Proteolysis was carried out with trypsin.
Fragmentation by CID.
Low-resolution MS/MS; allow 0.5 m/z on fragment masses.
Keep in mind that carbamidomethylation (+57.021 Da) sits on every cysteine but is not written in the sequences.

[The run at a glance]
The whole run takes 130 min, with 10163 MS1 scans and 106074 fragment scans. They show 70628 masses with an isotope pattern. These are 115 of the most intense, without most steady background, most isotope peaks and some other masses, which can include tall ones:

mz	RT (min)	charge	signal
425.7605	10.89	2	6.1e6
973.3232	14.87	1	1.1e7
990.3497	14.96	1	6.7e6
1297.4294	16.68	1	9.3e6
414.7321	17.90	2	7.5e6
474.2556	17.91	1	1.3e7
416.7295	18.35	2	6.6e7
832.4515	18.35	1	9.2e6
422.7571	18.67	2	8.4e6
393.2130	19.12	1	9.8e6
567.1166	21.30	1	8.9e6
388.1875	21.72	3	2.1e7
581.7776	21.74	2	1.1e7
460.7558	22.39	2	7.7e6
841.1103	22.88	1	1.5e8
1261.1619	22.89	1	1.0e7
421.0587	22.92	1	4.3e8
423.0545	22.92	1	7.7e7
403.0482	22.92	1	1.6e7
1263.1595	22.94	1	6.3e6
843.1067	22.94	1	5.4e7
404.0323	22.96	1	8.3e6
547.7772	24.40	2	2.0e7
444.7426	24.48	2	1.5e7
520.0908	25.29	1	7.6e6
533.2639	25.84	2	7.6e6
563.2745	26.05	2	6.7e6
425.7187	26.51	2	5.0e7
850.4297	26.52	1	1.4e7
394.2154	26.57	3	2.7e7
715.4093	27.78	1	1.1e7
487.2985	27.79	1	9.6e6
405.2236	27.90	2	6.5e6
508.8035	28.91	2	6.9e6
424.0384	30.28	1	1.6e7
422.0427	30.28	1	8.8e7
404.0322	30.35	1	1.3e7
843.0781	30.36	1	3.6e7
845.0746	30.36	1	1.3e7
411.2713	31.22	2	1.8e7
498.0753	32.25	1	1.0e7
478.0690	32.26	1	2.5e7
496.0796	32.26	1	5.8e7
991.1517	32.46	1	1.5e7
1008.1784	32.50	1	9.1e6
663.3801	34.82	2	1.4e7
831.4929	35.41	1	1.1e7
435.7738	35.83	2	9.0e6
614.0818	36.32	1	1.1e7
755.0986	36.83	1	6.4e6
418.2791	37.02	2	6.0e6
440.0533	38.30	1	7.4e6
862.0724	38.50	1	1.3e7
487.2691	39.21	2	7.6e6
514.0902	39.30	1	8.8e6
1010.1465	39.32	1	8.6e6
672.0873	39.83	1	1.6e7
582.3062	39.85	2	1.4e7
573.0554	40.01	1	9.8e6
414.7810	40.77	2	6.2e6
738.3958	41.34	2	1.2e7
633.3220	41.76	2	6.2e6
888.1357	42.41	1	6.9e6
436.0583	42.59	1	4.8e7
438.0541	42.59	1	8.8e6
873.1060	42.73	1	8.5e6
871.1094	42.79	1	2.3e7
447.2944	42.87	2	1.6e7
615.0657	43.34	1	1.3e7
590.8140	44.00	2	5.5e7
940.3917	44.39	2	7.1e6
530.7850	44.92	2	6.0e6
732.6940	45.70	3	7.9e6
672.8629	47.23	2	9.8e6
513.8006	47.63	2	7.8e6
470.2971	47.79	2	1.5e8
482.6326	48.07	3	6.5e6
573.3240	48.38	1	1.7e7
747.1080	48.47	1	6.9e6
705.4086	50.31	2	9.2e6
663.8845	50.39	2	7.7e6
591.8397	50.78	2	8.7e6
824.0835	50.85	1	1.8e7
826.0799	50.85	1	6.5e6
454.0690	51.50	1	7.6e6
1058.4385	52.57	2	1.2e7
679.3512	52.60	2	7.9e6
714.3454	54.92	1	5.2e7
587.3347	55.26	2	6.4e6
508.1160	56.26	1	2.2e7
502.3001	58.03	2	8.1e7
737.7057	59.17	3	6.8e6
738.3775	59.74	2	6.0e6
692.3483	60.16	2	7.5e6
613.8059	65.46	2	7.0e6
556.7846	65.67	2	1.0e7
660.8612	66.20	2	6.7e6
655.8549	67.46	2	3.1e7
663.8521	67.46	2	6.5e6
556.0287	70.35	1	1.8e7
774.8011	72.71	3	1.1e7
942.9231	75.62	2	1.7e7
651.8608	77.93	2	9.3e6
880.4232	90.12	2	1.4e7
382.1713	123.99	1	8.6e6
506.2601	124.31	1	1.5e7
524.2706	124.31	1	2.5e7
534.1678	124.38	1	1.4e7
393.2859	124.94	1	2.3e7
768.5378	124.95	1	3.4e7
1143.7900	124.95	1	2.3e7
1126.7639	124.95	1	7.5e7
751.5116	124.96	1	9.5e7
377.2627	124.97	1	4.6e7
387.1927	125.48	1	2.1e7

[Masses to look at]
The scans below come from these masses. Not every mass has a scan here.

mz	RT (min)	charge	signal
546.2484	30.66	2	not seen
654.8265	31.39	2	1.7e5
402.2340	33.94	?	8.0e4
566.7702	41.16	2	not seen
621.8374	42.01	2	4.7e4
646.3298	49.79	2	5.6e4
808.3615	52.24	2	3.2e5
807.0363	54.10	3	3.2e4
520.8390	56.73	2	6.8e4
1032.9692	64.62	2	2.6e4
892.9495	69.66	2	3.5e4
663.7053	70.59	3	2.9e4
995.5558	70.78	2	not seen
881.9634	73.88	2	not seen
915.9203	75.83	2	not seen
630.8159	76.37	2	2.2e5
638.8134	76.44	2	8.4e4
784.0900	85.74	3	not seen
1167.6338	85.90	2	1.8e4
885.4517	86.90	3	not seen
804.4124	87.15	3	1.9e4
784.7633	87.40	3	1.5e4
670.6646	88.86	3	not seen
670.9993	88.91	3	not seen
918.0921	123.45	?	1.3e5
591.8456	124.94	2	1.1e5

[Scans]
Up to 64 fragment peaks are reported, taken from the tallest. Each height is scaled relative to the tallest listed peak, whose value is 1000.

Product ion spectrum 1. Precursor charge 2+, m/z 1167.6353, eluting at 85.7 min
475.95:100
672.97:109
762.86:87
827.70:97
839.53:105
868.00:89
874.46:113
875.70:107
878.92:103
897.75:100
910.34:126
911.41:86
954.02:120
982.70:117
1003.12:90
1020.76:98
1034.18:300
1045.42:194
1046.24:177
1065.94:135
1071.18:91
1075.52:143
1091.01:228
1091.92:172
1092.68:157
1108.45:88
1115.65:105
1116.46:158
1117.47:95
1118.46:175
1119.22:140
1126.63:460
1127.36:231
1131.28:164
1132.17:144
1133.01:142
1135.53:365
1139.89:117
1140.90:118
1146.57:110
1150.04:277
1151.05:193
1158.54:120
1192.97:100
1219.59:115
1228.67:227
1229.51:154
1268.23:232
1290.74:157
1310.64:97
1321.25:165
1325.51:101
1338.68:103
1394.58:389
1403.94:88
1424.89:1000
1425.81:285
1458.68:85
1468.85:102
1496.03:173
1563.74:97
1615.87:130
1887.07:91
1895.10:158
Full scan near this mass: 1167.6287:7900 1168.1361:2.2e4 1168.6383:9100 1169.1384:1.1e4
Candidate: LAPELDEAAPVLAGLSEPIMVAK
Conf.: 90%
Peak annotations:
- 874.46: y8+
- 1115.65: y11+
- 1228.67: y12+
- 1424.89: y14+
- 1496.03: y15+
- 1075.52: y21++
- 839.53: b8+
- 910.34: b9+
- 1219.59: b12+
- 1290.74: b13+
- 1887.07: b19+
- 1158.54: prec-H2O++
- 911.41: b9+ iso1
- 1229.51: y12+ iso1
- 1425.81: y14+ iso1

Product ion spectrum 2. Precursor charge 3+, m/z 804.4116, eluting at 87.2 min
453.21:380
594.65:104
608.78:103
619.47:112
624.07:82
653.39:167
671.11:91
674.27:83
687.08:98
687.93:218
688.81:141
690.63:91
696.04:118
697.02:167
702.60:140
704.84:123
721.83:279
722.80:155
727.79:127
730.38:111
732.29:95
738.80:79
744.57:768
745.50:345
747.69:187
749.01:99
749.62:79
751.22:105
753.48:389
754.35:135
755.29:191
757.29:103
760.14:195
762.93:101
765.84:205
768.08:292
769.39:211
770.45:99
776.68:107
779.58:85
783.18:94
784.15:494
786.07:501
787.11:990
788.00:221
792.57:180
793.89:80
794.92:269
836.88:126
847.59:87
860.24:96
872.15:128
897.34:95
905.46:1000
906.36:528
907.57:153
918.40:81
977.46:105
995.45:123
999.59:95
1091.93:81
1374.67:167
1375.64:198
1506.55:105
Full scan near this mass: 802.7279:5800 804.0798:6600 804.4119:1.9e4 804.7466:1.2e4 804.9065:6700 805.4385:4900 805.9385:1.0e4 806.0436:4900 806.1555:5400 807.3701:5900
Candidate: IDSVEFETLTLGSLPPTFQGMK selected as M+1
Conf.: 60%
Peak annotations:
- 905.46: y8+
- 453.21: y8++
- 1091.93: y20++
- 653.39: b12++
- 697.02: b13++
- 753.48: b14++
- 787.11: y15-H2O++
- 1374.67: b13-H2O+
- 687.93: b13-H2O++
- 744.57: b14-H2O++
- 906.36: y8+ iso1

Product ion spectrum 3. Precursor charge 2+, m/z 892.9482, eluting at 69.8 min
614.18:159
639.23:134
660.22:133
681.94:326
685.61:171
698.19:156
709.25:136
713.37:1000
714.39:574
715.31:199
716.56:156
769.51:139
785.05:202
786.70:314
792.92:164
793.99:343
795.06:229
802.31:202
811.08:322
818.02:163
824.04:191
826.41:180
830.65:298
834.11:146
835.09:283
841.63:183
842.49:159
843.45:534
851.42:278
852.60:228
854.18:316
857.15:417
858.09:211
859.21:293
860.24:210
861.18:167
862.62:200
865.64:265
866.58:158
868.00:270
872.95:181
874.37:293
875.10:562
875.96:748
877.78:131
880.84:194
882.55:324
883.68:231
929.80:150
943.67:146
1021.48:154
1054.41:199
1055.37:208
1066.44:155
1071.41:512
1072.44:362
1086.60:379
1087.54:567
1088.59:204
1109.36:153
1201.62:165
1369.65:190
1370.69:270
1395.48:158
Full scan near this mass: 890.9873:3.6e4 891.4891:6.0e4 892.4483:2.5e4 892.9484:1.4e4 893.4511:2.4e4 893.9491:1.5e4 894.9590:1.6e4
Candidate: GESFYNPYIPQVLEK selected as M+1
Conf.: 45%
Peak annotations:
- 713.37: y6+
- 826.41: y7+
- 1086.60: y9+
- 698.19: b6+
- 1071.41: b9+
- 1395.48: b12+
- 1054.41: b9-NH3+
- 714.39: y6+ iso1
- 1072.44: b9+ iso1

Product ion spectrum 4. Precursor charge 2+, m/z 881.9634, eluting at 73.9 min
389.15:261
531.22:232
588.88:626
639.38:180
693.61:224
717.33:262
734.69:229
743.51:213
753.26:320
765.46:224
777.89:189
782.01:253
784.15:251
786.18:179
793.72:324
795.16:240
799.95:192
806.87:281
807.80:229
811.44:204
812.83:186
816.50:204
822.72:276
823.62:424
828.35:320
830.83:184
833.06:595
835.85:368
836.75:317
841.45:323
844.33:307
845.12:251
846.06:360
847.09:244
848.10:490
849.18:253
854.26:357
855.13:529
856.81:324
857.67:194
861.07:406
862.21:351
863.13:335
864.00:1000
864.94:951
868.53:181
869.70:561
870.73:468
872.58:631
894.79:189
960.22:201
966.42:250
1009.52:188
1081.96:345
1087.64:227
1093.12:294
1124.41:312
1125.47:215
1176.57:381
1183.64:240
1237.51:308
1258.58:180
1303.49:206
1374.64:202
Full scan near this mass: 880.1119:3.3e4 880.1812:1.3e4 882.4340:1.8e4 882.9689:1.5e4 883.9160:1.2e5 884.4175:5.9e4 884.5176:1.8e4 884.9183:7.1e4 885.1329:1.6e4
Candidate: VAEILLDEDSFAATIR
Conf.: 90%
Peak annotations:
- 389.15: y3+
- 531.22: y5+
- 765.46: y7+
- 1009.52: y9+
- 1124.41: y10+
- 1237.51: y11+
- 639.38: b6+
- 1303.49: b12+
- 1374.64: b13+
- 1125.47: y10+ iso1

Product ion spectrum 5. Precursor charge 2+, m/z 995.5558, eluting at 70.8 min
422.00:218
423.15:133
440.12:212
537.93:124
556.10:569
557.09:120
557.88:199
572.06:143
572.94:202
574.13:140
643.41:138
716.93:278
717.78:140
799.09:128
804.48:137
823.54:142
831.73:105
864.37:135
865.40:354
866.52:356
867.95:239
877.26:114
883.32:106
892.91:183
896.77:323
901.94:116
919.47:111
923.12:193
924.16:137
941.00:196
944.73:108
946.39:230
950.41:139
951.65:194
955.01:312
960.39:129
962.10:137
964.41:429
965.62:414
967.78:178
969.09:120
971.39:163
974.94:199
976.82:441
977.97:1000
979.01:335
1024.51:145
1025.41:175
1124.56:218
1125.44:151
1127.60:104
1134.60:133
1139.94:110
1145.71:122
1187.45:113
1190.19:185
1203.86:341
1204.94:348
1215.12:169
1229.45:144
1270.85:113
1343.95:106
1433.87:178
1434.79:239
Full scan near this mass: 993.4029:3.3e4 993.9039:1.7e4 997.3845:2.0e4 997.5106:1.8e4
Candidate: unassigned

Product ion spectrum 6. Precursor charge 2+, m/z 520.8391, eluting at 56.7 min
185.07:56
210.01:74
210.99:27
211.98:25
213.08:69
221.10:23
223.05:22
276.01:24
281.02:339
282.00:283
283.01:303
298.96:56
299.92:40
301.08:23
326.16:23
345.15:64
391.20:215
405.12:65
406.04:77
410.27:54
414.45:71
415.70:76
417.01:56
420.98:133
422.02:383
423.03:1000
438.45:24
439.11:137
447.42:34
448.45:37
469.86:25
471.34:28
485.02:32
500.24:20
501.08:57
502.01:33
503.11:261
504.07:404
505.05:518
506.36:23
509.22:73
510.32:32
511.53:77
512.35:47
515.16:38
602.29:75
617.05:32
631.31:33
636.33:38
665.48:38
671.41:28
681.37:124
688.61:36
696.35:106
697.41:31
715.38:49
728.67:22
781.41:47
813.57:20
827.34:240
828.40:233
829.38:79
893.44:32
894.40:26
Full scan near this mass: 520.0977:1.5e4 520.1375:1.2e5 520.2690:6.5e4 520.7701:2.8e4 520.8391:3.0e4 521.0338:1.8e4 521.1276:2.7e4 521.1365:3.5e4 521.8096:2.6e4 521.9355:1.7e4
Candidate: LVLLSGIPTK
Conf.: 75%
Peak annotations:
- 345.15: y3+
- 515.16: y5+
- 602.29: y6+
- 715.38: y7+
- 828.40: y8+
- 213.08: b2+
- 326.16: b3+
- 439.11: b4+
- 696.35: b7+
- 185.07: a2+
- 829.38: y8+ iso1

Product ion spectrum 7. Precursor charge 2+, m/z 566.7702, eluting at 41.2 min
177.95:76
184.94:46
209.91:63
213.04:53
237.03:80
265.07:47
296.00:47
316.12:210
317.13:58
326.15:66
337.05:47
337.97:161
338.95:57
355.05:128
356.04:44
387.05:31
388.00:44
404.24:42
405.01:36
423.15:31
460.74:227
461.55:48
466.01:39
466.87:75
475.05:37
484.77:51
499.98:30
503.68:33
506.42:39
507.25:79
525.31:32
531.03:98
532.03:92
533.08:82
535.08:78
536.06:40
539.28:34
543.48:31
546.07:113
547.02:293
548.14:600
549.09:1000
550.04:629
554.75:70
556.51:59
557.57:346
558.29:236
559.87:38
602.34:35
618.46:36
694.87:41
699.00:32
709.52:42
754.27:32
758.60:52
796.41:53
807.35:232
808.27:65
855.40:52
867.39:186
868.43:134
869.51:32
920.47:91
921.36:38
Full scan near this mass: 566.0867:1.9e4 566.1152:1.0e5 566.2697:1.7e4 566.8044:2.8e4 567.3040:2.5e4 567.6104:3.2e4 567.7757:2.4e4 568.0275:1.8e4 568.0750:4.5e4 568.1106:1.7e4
Candidate: TYASYLEER selected as M+1
Conf.: 55%
Peak annotations:
- 546.07: y4+
- 355.05: y5++
- 796.41: y6+
- 867.39: y7+
- 265.07: b2+
- 423.15: b4+
- 237.03: a2+
- 557.57: prec-H2O++
- 868.43: y7+ iso1

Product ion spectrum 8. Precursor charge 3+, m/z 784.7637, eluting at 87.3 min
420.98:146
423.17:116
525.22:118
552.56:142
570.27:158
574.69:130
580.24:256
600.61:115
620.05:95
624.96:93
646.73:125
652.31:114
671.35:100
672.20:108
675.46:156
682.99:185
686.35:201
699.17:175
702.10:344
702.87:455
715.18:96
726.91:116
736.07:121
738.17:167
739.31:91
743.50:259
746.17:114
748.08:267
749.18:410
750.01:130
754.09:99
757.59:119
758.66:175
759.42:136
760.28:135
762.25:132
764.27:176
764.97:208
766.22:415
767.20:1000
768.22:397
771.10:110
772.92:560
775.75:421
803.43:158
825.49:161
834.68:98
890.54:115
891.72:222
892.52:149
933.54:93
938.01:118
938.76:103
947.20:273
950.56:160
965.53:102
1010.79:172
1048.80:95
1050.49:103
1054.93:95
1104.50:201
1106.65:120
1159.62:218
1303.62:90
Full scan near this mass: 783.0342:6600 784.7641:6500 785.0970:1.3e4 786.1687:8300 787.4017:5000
Candidate: VGSVNIPLGLVGSPMQMVLQNAK
Conf.: 90%
Peak annotations:
- 672.20: y6+
- 803.43: y7+
- 1159.62: y10+
- 1303.62: y12+
- 652.31: y12++
- 702.10: y13++
- 758.66: y14++
- 570.27: b6+
- 950.56: b10+
- 525.22: b11++
- 1106.65: b12+
- 775.75: b16++
- 890.54: b18++
- 947.20: b19++
- 933.54: b10-NH3+

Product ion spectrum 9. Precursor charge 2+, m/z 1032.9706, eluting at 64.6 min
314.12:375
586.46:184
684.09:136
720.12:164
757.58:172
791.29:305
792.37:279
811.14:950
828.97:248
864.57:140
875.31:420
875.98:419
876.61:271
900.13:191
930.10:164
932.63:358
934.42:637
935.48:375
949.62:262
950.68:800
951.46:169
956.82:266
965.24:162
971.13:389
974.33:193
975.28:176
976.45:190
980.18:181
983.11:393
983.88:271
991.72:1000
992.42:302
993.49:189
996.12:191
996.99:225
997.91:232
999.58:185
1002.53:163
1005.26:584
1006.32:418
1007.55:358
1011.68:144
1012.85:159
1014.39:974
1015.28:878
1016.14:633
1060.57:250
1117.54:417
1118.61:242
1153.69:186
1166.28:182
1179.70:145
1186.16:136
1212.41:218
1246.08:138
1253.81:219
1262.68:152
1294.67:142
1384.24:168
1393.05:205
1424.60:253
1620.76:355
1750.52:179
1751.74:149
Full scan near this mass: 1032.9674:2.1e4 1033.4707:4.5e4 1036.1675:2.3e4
Candidate: EGEEPVCFGPTAPLADYGR
Conf.: 90%
Peak annotations:
- 791.29: y7+
- 1060.57: y10+
- 1117.54: y11+
- 1424.60: y13+
- 1620.76: y15+
- 811.14: y15++
- 875.31: y16++
- 1005.26: b9+
- 1006.32: b9+ iso1
- 1118.61: y11+ iso1

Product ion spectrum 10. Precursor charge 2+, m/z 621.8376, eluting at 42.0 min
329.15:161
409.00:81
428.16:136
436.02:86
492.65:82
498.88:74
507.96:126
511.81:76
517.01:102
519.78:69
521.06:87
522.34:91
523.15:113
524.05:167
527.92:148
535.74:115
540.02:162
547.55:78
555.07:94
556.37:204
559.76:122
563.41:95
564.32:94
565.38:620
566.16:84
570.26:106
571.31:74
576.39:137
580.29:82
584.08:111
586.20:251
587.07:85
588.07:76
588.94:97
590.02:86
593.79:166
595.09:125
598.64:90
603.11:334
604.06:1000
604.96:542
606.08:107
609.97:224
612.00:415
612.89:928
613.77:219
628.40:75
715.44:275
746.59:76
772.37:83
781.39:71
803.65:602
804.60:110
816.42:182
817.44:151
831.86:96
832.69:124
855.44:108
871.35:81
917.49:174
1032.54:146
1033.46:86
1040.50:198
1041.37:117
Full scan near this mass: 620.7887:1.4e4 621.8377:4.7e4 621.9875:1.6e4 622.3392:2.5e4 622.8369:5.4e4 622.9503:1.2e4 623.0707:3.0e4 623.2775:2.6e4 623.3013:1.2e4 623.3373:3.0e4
Candidate: LPDTTSSLVGPR
Conf.: 99%
Peak annotations:
- 329.15: y3+
- 428.16: y4+
- 628.40: y6+
- 715.44: y7+
- 816.42: y8+
- 917.49: y9+
- 1032.54: y10+
- 565.38: y11++
- 612.89: prec-H2O++
- 1033.46: y10+ iso1

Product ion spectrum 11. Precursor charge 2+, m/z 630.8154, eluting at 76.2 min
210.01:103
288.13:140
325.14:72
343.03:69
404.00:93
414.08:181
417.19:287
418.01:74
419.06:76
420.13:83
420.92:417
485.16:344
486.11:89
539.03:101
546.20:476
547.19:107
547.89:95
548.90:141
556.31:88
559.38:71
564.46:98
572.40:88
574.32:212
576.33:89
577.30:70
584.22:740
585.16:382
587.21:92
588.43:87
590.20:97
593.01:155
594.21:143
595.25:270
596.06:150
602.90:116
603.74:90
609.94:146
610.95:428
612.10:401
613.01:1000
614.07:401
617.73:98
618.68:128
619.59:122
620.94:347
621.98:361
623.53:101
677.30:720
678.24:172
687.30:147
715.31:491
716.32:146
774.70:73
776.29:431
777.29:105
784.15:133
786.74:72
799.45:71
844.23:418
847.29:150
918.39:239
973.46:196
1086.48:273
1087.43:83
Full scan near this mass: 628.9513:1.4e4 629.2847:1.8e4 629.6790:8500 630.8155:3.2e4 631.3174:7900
Candidate: [+42.0106]-AASAAAVMEELR
Conf.: 99%
Peak annotations:
- 288.13: y2+
- 417.19: y3+
- 546.20: y4+
- 677.30: y5+
- 776.29: y6+
- 847.29: y7+
- 918.39: y8+
- 574.32: y11++
- 343.03: b4+
- 414.08: b5+
- 485.16: b6+
- 584.22: b7+
- 715.31: b8+
- 844.23: b9+
- 973.46: b10+
- 1086.48: b11+
- 325.14: b4-H2O+
- 687.30: a8+
- 621.98: prec-H2O++
- 418.01: y3+ iso1
- 486.11: b6+ iso1
- 547.19: y4+ iso1
- 585.16: b7+ iso1
- 678.24: y5+ iso1
- 716.32: b8+ iso1
- 777.29: y6+ iso1
- 1087.43: b11+ iso1

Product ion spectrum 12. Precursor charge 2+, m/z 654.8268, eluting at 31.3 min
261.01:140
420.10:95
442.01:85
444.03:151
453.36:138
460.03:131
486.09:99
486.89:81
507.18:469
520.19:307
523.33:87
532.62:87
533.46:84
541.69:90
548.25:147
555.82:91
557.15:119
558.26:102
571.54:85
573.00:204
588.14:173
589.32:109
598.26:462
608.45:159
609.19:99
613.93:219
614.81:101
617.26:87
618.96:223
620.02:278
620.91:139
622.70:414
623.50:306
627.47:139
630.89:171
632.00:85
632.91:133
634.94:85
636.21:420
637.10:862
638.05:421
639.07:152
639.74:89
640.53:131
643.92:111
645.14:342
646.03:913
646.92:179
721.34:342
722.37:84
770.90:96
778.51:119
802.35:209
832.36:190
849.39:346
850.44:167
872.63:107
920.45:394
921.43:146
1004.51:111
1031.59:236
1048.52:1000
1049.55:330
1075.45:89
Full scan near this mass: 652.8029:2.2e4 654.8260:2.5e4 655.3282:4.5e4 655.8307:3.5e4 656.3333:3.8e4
Candidate: IM[+15.9949]QAQTLSDASK
Conf.: 99%
Peak annotations:
- 420.10: y4+
- 507.18: y5+
- 721.34: y7+
- 849.39: y8+
- 920.45: y9+
- 1048.52: y10+
- 598.26: y11++
- 261.01: b2+
- 460.03: b4+
- 588.14: b5+
- 802.35: b7+
- 1004.51: b9+
- 1075.45: b10+
- 832.36: y8-NH3+
- 646.03: prec-H2O++
- 722.37: y7+ iso1
- 850.44: y8+ iso1
- 921.43: y9+ iso1
- 1049.55: y10+ iso1

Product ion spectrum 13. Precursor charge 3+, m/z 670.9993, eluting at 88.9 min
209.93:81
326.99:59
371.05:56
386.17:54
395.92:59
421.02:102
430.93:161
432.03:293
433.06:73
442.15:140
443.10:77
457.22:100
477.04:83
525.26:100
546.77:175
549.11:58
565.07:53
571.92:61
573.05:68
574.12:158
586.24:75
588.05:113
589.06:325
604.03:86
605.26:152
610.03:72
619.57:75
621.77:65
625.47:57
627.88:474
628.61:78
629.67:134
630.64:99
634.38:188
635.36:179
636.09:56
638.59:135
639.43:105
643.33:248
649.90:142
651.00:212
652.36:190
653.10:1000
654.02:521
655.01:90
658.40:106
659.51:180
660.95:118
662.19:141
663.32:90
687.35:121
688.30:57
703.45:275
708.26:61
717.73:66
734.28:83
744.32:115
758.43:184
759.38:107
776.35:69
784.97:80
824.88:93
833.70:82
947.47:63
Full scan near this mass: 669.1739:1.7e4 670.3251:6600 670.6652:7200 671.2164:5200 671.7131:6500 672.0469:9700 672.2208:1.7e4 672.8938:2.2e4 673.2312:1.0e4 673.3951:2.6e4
Candidate: TNEDDLYQILAEYGPLR selected as M+1
Conf.: 70%
Peak annotations:
- 605.26: y5+
- 734.28: y6+
- 662.19: y11++
- 833.70: y14++
- 546.77: b9++
- 703.45: b12++
- 784.97: b13++
- 653.10: y11-H2O++
- 442.15: y4+ or b4-H2O+

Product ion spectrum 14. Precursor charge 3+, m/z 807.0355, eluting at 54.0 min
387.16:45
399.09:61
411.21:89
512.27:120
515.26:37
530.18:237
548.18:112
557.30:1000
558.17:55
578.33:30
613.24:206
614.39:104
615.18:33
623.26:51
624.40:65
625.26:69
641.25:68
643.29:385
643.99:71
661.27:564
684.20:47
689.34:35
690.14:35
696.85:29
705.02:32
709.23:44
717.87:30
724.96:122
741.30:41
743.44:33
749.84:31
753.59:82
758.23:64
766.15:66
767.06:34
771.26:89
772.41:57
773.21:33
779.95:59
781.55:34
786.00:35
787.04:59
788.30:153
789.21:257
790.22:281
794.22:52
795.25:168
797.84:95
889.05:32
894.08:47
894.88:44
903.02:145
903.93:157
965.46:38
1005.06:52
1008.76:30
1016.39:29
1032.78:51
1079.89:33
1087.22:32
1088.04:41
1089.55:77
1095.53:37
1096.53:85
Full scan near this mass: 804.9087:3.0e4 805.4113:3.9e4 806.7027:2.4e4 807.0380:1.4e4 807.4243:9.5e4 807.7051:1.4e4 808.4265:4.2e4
Candidate: unassigned

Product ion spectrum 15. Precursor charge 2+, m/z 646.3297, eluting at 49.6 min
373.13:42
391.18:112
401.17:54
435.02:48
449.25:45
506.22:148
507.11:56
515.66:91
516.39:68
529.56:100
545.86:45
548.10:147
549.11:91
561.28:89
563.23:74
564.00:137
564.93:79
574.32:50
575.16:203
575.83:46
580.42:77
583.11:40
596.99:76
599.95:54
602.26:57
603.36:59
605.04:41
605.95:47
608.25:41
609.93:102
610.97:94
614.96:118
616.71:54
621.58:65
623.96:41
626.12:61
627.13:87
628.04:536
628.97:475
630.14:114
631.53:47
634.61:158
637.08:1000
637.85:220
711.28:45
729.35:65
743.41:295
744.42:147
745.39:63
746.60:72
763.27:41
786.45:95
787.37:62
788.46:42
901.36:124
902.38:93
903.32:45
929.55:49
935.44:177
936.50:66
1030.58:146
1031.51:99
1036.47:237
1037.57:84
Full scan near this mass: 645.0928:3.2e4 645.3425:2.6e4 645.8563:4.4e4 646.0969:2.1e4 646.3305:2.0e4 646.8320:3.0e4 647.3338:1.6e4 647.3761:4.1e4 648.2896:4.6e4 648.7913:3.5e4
Candidate: AAITGDTVGDPFK
Conf.: 99%
Peak annotations:
- 391.18: y3+
- 506.22: y4+
- 563.23: y5+
- 763.27: y7+
- 935.44: y9+
- 1036.47: y10+
- 729.35: b8+
- 786.45: b9+
- 901.36: b10+
- 711.28: b8-H2O+
- 637.08: prec-H2O++
- 507.11: y4+ iso1
- 787.37: b9+ iso1
- 936.50: y9+ iso1
- 1037.57: y10+ iso1

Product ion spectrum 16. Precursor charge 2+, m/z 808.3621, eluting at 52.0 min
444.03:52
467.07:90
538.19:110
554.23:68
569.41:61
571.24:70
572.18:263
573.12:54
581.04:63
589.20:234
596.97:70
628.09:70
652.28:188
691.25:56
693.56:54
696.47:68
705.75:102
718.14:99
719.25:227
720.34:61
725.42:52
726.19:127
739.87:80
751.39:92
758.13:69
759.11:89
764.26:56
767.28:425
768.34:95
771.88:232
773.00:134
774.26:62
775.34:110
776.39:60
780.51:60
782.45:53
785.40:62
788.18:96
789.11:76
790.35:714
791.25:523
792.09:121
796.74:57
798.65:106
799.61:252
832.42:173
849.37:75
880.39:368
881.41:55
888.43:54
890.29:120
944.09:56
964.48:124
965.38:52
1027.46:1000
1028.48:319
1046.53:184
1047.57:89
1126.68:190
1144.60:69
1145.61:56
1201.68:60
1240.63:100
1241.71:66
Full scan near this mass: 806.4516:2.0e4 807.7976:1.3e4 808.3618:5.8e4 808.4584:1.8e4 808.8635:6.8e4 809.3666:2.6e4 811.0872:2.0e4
Candidate: GCSANVFLDNAEYR
Conf.: 99%
Peak annotations:
- 467.07: y3+
- 538.19: y4+
- 652.28: y5+
- 767.28: y6+
- 880.39: y7+
- 1027.46: y8+
- 1126.68: y9+
- 1240.63: y10+
- 589.20: b6+
- 849.37: b8+
- 964.48: b9+
- 571.24: b6-H2O+
- 572.18: b6-NH3+
- 719.25: b7-NH3+
- 832.42: b8-NH3+
- 799.61: prec-H2O++
- 573.12: b6-NH3+ iso1
- 720.34: b7-NH3+ iso1
- 768.34: y6+ iso1
- 881.41: y7+ iso1
- 965.38: b9+ iso1
- 1028.48: y8+ iso1
- 1241.71: y10+ iso1

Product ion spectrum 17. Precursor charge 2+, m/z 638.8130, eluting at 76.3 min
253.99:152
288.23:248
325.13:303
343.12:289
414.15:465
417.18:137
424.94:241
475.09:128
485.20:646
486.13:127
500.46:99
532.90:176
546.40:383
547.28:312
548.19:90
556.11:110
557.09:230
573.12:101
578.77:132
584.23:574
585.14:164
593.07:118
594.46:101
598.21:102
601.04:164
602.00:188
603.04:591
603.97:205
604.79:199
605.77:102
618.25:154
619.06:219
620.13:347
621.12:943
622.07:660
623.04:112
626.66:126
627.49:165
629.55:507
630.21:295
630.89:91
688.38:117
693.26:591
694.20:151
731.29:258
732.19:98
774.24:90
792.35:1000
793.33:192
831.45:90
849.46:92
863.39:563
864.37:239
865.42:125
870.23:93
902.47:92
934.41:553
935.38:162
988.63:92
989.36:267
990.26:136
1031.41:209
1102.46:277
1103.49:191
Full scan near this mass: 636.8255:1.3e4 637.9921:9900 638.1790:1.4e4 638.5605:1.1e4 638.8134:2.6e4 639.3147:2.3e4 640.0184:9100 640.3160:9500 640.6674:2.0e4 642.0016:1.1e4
Compared with scan 11, the neutral mass is about 16.00 Da heavier. Shared peaks include scan 11's b4+, b5+, b6+, b7+, y2+ and y3+. Shifted by that mass: scan 11's b8+ to 731.29, b10+ to 989.36, b11+ to 1102.46, y5+ to 693.26, y6+ to 792.35.
Candidate: [+42.0106]-AASAAAVM[+15.9949]EELR
Conf.: 99%
Peak annotations:
- 288.23: y2+
- 417.18: y3+
- 693.26: y5+
- 792.35: y6+
- 863.39: y7+
- 934.41: y8+
- 343.12: b4+
- 414.15: b5+
- 485.20: b6+
- 584.23: b7+
- 731.29: b8+
- 989.36: b10+
- 1102.46: b11+
- 253.99: b3-H2O+
- 325.13: b4-H2O+
- 629.55: prec-H2O++
- 486.13: b6+ iso1
- 585.14: b7+ iso1
- 694.20: y5+ iso1
- 732.19: b8+ iso1
- 793.33: y6+ iso1
- 864.37: y7+ iso1
- 935.38: y8+ iso1
- 990.26: b10+ iso1
- 1103.49: b11+ iso1

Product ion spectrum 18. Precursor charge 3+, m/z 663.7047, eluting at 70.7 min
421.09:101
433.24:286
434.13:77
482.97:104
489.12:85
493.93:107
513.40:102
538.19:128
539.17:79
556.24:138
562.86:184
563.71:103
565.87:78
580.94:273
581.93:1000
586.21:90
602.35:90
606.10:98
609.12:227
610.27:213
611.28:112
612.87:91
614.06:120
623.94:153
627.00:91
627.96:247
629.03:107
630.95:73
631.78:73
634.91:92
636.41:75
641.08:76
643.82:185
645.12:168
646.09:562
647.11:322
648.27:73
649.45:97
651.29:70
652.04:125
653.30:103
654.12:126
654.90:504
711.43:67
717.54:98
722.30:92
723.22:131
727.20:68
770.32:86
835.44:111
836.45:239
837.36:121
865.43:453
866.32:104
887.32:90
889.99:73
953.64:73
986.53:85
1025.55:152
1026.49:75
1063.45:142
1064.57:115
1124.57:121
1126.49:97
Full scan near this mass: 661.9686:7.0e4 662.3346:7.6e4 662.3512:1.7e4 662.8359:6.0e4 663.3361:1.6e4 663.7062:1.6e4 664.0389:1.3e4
Candidate: AGQLADIDAAVVPLVPTNPK
Conf.: 90%
Peak annotations:
- 865.43: y8+
- 433.24: y8++
- 482.97: y9++
- 1025.55: b11+
- 513.40: b11++
- 1124.57: b12+
- 562.86: b12++
- 651.29: b7-H2O+
- 538.19: b6-H2O+ or y5-H2O+
- 556.24: y5+ or b6+
- 717.54: y14++ or b15++
- 866.32: y8+ iso1
- 1026.49: b11+ iso1

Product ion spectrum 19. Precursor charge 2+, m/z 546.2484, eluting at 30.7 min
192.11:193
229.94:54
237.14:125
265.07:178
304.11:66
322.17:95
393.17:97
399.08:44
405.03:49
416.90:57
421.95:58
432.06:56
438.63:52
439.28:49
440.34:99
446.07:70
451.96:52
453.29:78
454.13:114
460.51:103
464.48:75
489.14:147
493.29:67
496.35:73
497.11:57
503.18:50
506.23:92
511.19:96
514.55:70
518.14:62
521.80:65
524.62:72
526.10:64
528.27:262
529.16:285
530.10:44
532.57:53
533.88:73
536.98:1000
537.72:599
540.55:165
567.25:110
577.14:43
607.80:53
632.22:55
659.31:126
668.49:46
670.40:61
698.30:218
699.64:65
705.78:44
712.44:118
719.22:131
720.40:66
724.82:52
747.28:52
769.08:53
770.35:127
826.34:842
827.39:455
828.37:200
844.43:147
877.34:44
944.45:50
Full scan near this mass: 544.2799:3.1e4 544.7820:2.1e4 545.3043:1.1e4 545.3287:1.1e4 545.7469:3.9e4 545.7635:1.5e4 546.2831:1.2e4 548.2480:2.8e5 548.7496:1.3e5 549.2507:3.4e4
Candidate: YTGAMDAYAK selected as M+1
Conf.: 99%
Peak annotations:
- 567.25: y5+
- 698.30: y6+
- 826.34: y8+
- 265.07: b2+
- 322.17: b3+
- 393.17: b4+
- 944.45: b9+
- 304.11: b3-H2O+
- 506.23: b5-H2O+
- 237.14: a2+
- 536.98: prec-H2O++
- 537.72: prec-NH3++
- 827.39: y8+ iso1

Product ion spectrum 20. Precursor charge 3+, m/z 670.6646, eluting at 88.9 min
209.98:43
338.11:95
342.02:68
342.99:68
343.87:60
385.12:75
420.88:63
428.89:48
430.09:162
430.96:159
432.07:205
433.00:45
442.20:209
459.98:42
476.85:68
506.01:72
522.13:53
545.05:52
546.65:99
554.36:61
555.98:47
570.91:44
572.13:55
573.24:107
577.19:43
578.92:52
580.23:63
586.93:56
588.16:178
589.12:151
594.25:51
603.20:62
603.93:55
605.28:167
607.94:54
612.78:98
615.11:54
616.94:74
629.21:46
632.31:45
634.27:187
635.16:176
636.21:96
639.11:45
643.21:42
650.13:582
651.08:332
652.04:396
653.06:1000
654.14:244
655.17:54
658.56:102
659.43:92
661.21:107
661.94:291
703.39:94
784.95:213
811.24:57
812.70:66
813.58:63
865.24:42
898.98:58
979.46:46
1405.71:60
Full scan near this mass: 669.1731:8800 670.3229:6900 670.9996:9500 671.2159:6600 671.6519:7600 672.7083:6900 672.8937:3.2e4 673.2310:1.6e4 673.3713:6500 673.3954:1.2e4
Candidate: TNEDDLYQILAEYGPLR
Conf.: 90%
Peak annotations:
- 385.12: y3+
- 442.20: y4+
- 605.28: y5+
- 580.23: y10++
- 661.94: y11++
- 979.46: b8+
- 546.65: b9++
- 603.20: b10++
- 1405.71: b12+
- 703.39: b12++
- 784.95: b13++
- 653.06: y11-H2O++
- 594.25: b10-H2O++
- 432.07: a4+

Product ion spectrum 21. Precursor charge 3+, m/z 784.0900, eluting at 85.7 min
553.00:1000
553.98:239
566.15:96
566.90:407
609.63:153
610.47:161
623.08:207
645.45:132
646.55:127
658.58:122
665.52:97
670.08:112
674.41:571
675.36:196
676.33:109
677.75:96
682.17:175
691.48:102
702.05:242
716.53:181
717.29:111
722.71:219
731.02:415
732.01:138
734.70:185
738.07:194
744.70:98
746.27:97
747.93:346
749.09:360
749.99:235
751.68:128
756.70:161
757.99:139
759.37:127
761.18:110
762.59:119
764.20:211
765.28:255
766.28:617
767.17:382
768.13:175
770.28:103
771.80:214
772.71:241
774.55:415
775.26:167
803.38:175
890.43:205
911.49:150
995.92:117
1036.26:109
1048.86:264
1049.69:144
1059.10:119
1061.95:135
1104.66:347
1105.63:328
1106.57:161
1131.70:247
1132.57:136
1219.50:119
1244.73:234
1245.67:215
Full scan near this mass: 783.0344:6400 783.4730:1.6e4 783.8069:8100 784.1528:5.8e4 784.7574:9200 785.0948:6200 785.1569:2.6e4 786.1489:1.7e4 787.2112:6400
Against scan 1, the neutral mass is about 15.99 Da heavier. Shifted by that mass: that scan's y8+ to 890.43, y11+ to 1131.70, y12+ to 1244.73.
Candidate: LAPELDEAAPVLAGLSEPIM[+15.9949]VAK
Conf.: 90%
Peak annotations:
- 674.41: y6+
- 803.38: y7+
- 890.43: y8+
- 1131.70: y11+
- 1244.73: y12+
- 623.08: y12++
- 756.70: y15++
- 610.47: b12++
- 731.02: b15++
- 774.55: b16++
- 675.36: y6+ iso1
- 1132.57: y11+ iso1
- 1245.67: y12+ iso1

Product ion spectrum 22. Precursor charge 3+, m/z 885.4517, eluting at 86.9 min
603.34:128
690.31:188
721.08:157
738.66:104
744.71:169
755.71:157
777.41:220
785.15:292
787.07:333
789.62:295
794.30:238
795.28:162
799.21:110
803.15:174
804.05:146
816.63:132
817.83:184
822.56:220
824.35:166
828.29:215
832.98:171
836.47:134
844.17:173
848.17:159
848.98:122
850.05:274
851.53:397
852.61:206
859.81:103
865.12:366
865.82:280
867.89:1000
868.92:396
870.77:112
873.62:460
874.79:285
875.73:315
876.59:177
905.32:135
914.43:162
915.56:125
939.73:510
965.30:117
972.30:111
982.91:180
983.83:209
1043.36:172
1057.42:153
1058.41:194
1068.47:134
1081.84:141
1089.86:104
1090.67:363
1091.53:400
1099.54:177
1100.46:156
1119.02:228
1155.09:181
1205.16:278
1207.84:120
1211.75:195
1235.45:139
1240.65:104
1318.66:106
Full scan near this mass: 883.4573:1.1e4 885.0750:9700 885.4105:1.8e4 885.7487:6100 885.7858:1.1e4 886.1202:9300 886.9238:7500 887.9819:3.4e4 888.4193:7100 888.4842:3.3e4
Candidate: SPGAGEIIHEAVLALQYGASSEDIAR
Conf.: 90%
Peak annotations:
- 603.34: y5+
- 690.31: y6+
- 777.41: y7+
- 905.32: y9+
- 1068.47: y10+
- 875.73: b17++
- 939.73: b19++
- 982.91: b20++
- 1091.53: b22++
- 1205.16: b24++
- 1240.65: b25++

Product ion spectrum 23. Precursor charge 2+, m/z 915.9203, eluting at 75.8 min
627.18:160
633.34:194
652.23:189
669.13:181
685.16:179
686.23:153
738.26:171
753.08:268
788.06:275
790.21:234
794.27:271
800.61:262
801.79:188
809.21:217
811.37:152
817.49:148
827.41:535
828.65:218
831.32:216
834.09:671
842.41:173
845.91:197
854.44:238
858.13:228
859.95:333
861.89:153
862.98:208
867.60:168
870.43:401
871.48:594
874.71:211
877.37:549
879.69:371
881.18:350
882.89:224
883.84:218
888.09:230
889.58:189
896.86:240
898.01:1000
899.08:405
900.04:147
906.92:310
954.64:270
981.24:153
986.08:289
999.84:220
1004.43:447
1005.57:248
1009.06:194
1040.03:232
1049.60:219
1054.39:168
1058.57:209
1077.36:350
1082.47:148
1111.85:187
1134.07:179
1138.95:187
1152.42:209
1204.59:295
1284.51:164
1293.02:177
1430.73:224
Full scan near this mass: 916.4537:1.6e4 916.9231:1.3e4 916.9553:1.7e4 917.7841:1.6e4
Candidate: DPEVWAEPEVFMPER
Conf.: 90%
Peak annotations:
- 1004.43: y8+
- 1204.59: y10+
- 627.18: b5+
- 827.41: b7+
- 1152.42: b10+
- 1430.73: b12+
- 906.92: prec-H2O++
- 1005.57: y8+ iso1

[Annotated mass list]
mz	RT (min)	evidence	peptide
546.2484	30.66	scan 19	YTGAMDAYAK selected as M+1
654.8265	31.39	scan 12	IM[+15.9949]QAQTLSDASK
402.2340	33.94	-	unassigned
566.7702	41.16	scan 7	TYASYLEER selected as M+1 (uncertain)
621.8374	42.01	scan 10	LPDTTSSLVGPR
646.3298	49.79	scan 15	AAITGDTVGDPFK
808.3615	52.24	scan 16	GCSANVFLDNAEYR
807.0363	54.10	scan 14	unassigned
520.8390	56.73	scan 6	LVLLSGIPTK (uncertain)
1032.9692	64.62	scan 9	EGEEPVCFGPTAPLADYGR
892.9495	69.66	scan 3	GESFYNPYIPQVLEK selected as M+1 (only a guess)
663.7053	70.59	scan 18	AGQLADIDAAVVPLVPTNPK
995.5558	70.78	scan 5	unassigned
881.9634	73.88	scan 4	VAEILLDEDSFAATIR
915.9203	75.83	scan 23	DPEVWAEPEVFMPER
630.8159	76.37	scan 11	[+42.0106]-AASAAAVMEELR
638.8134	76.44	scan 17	[+42.0106]-AASAAAVM[+15.9949]EELR
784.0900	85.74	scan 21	LAPELDEAAPVLAGLSEPIM[+15.9949]VAK
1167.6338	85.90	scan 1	LAPELDEAAPVLAGLSEPIMVAK
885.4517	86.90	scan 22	SPGAGEIIHEAVLALQYGASSEDIAR
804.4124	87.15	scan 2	IDSVEFETLTLGSLPPTFQGMK selected as M+1 (uncertain)
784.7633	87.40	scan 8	VGSVNIPLGLVGSPMQMVLQNAK
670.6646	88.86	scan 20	TNEDDLYQILAEYGPLR
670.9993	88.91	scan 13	TNEDDLYQILAEYGPLR selected as M+1 (uncertain)
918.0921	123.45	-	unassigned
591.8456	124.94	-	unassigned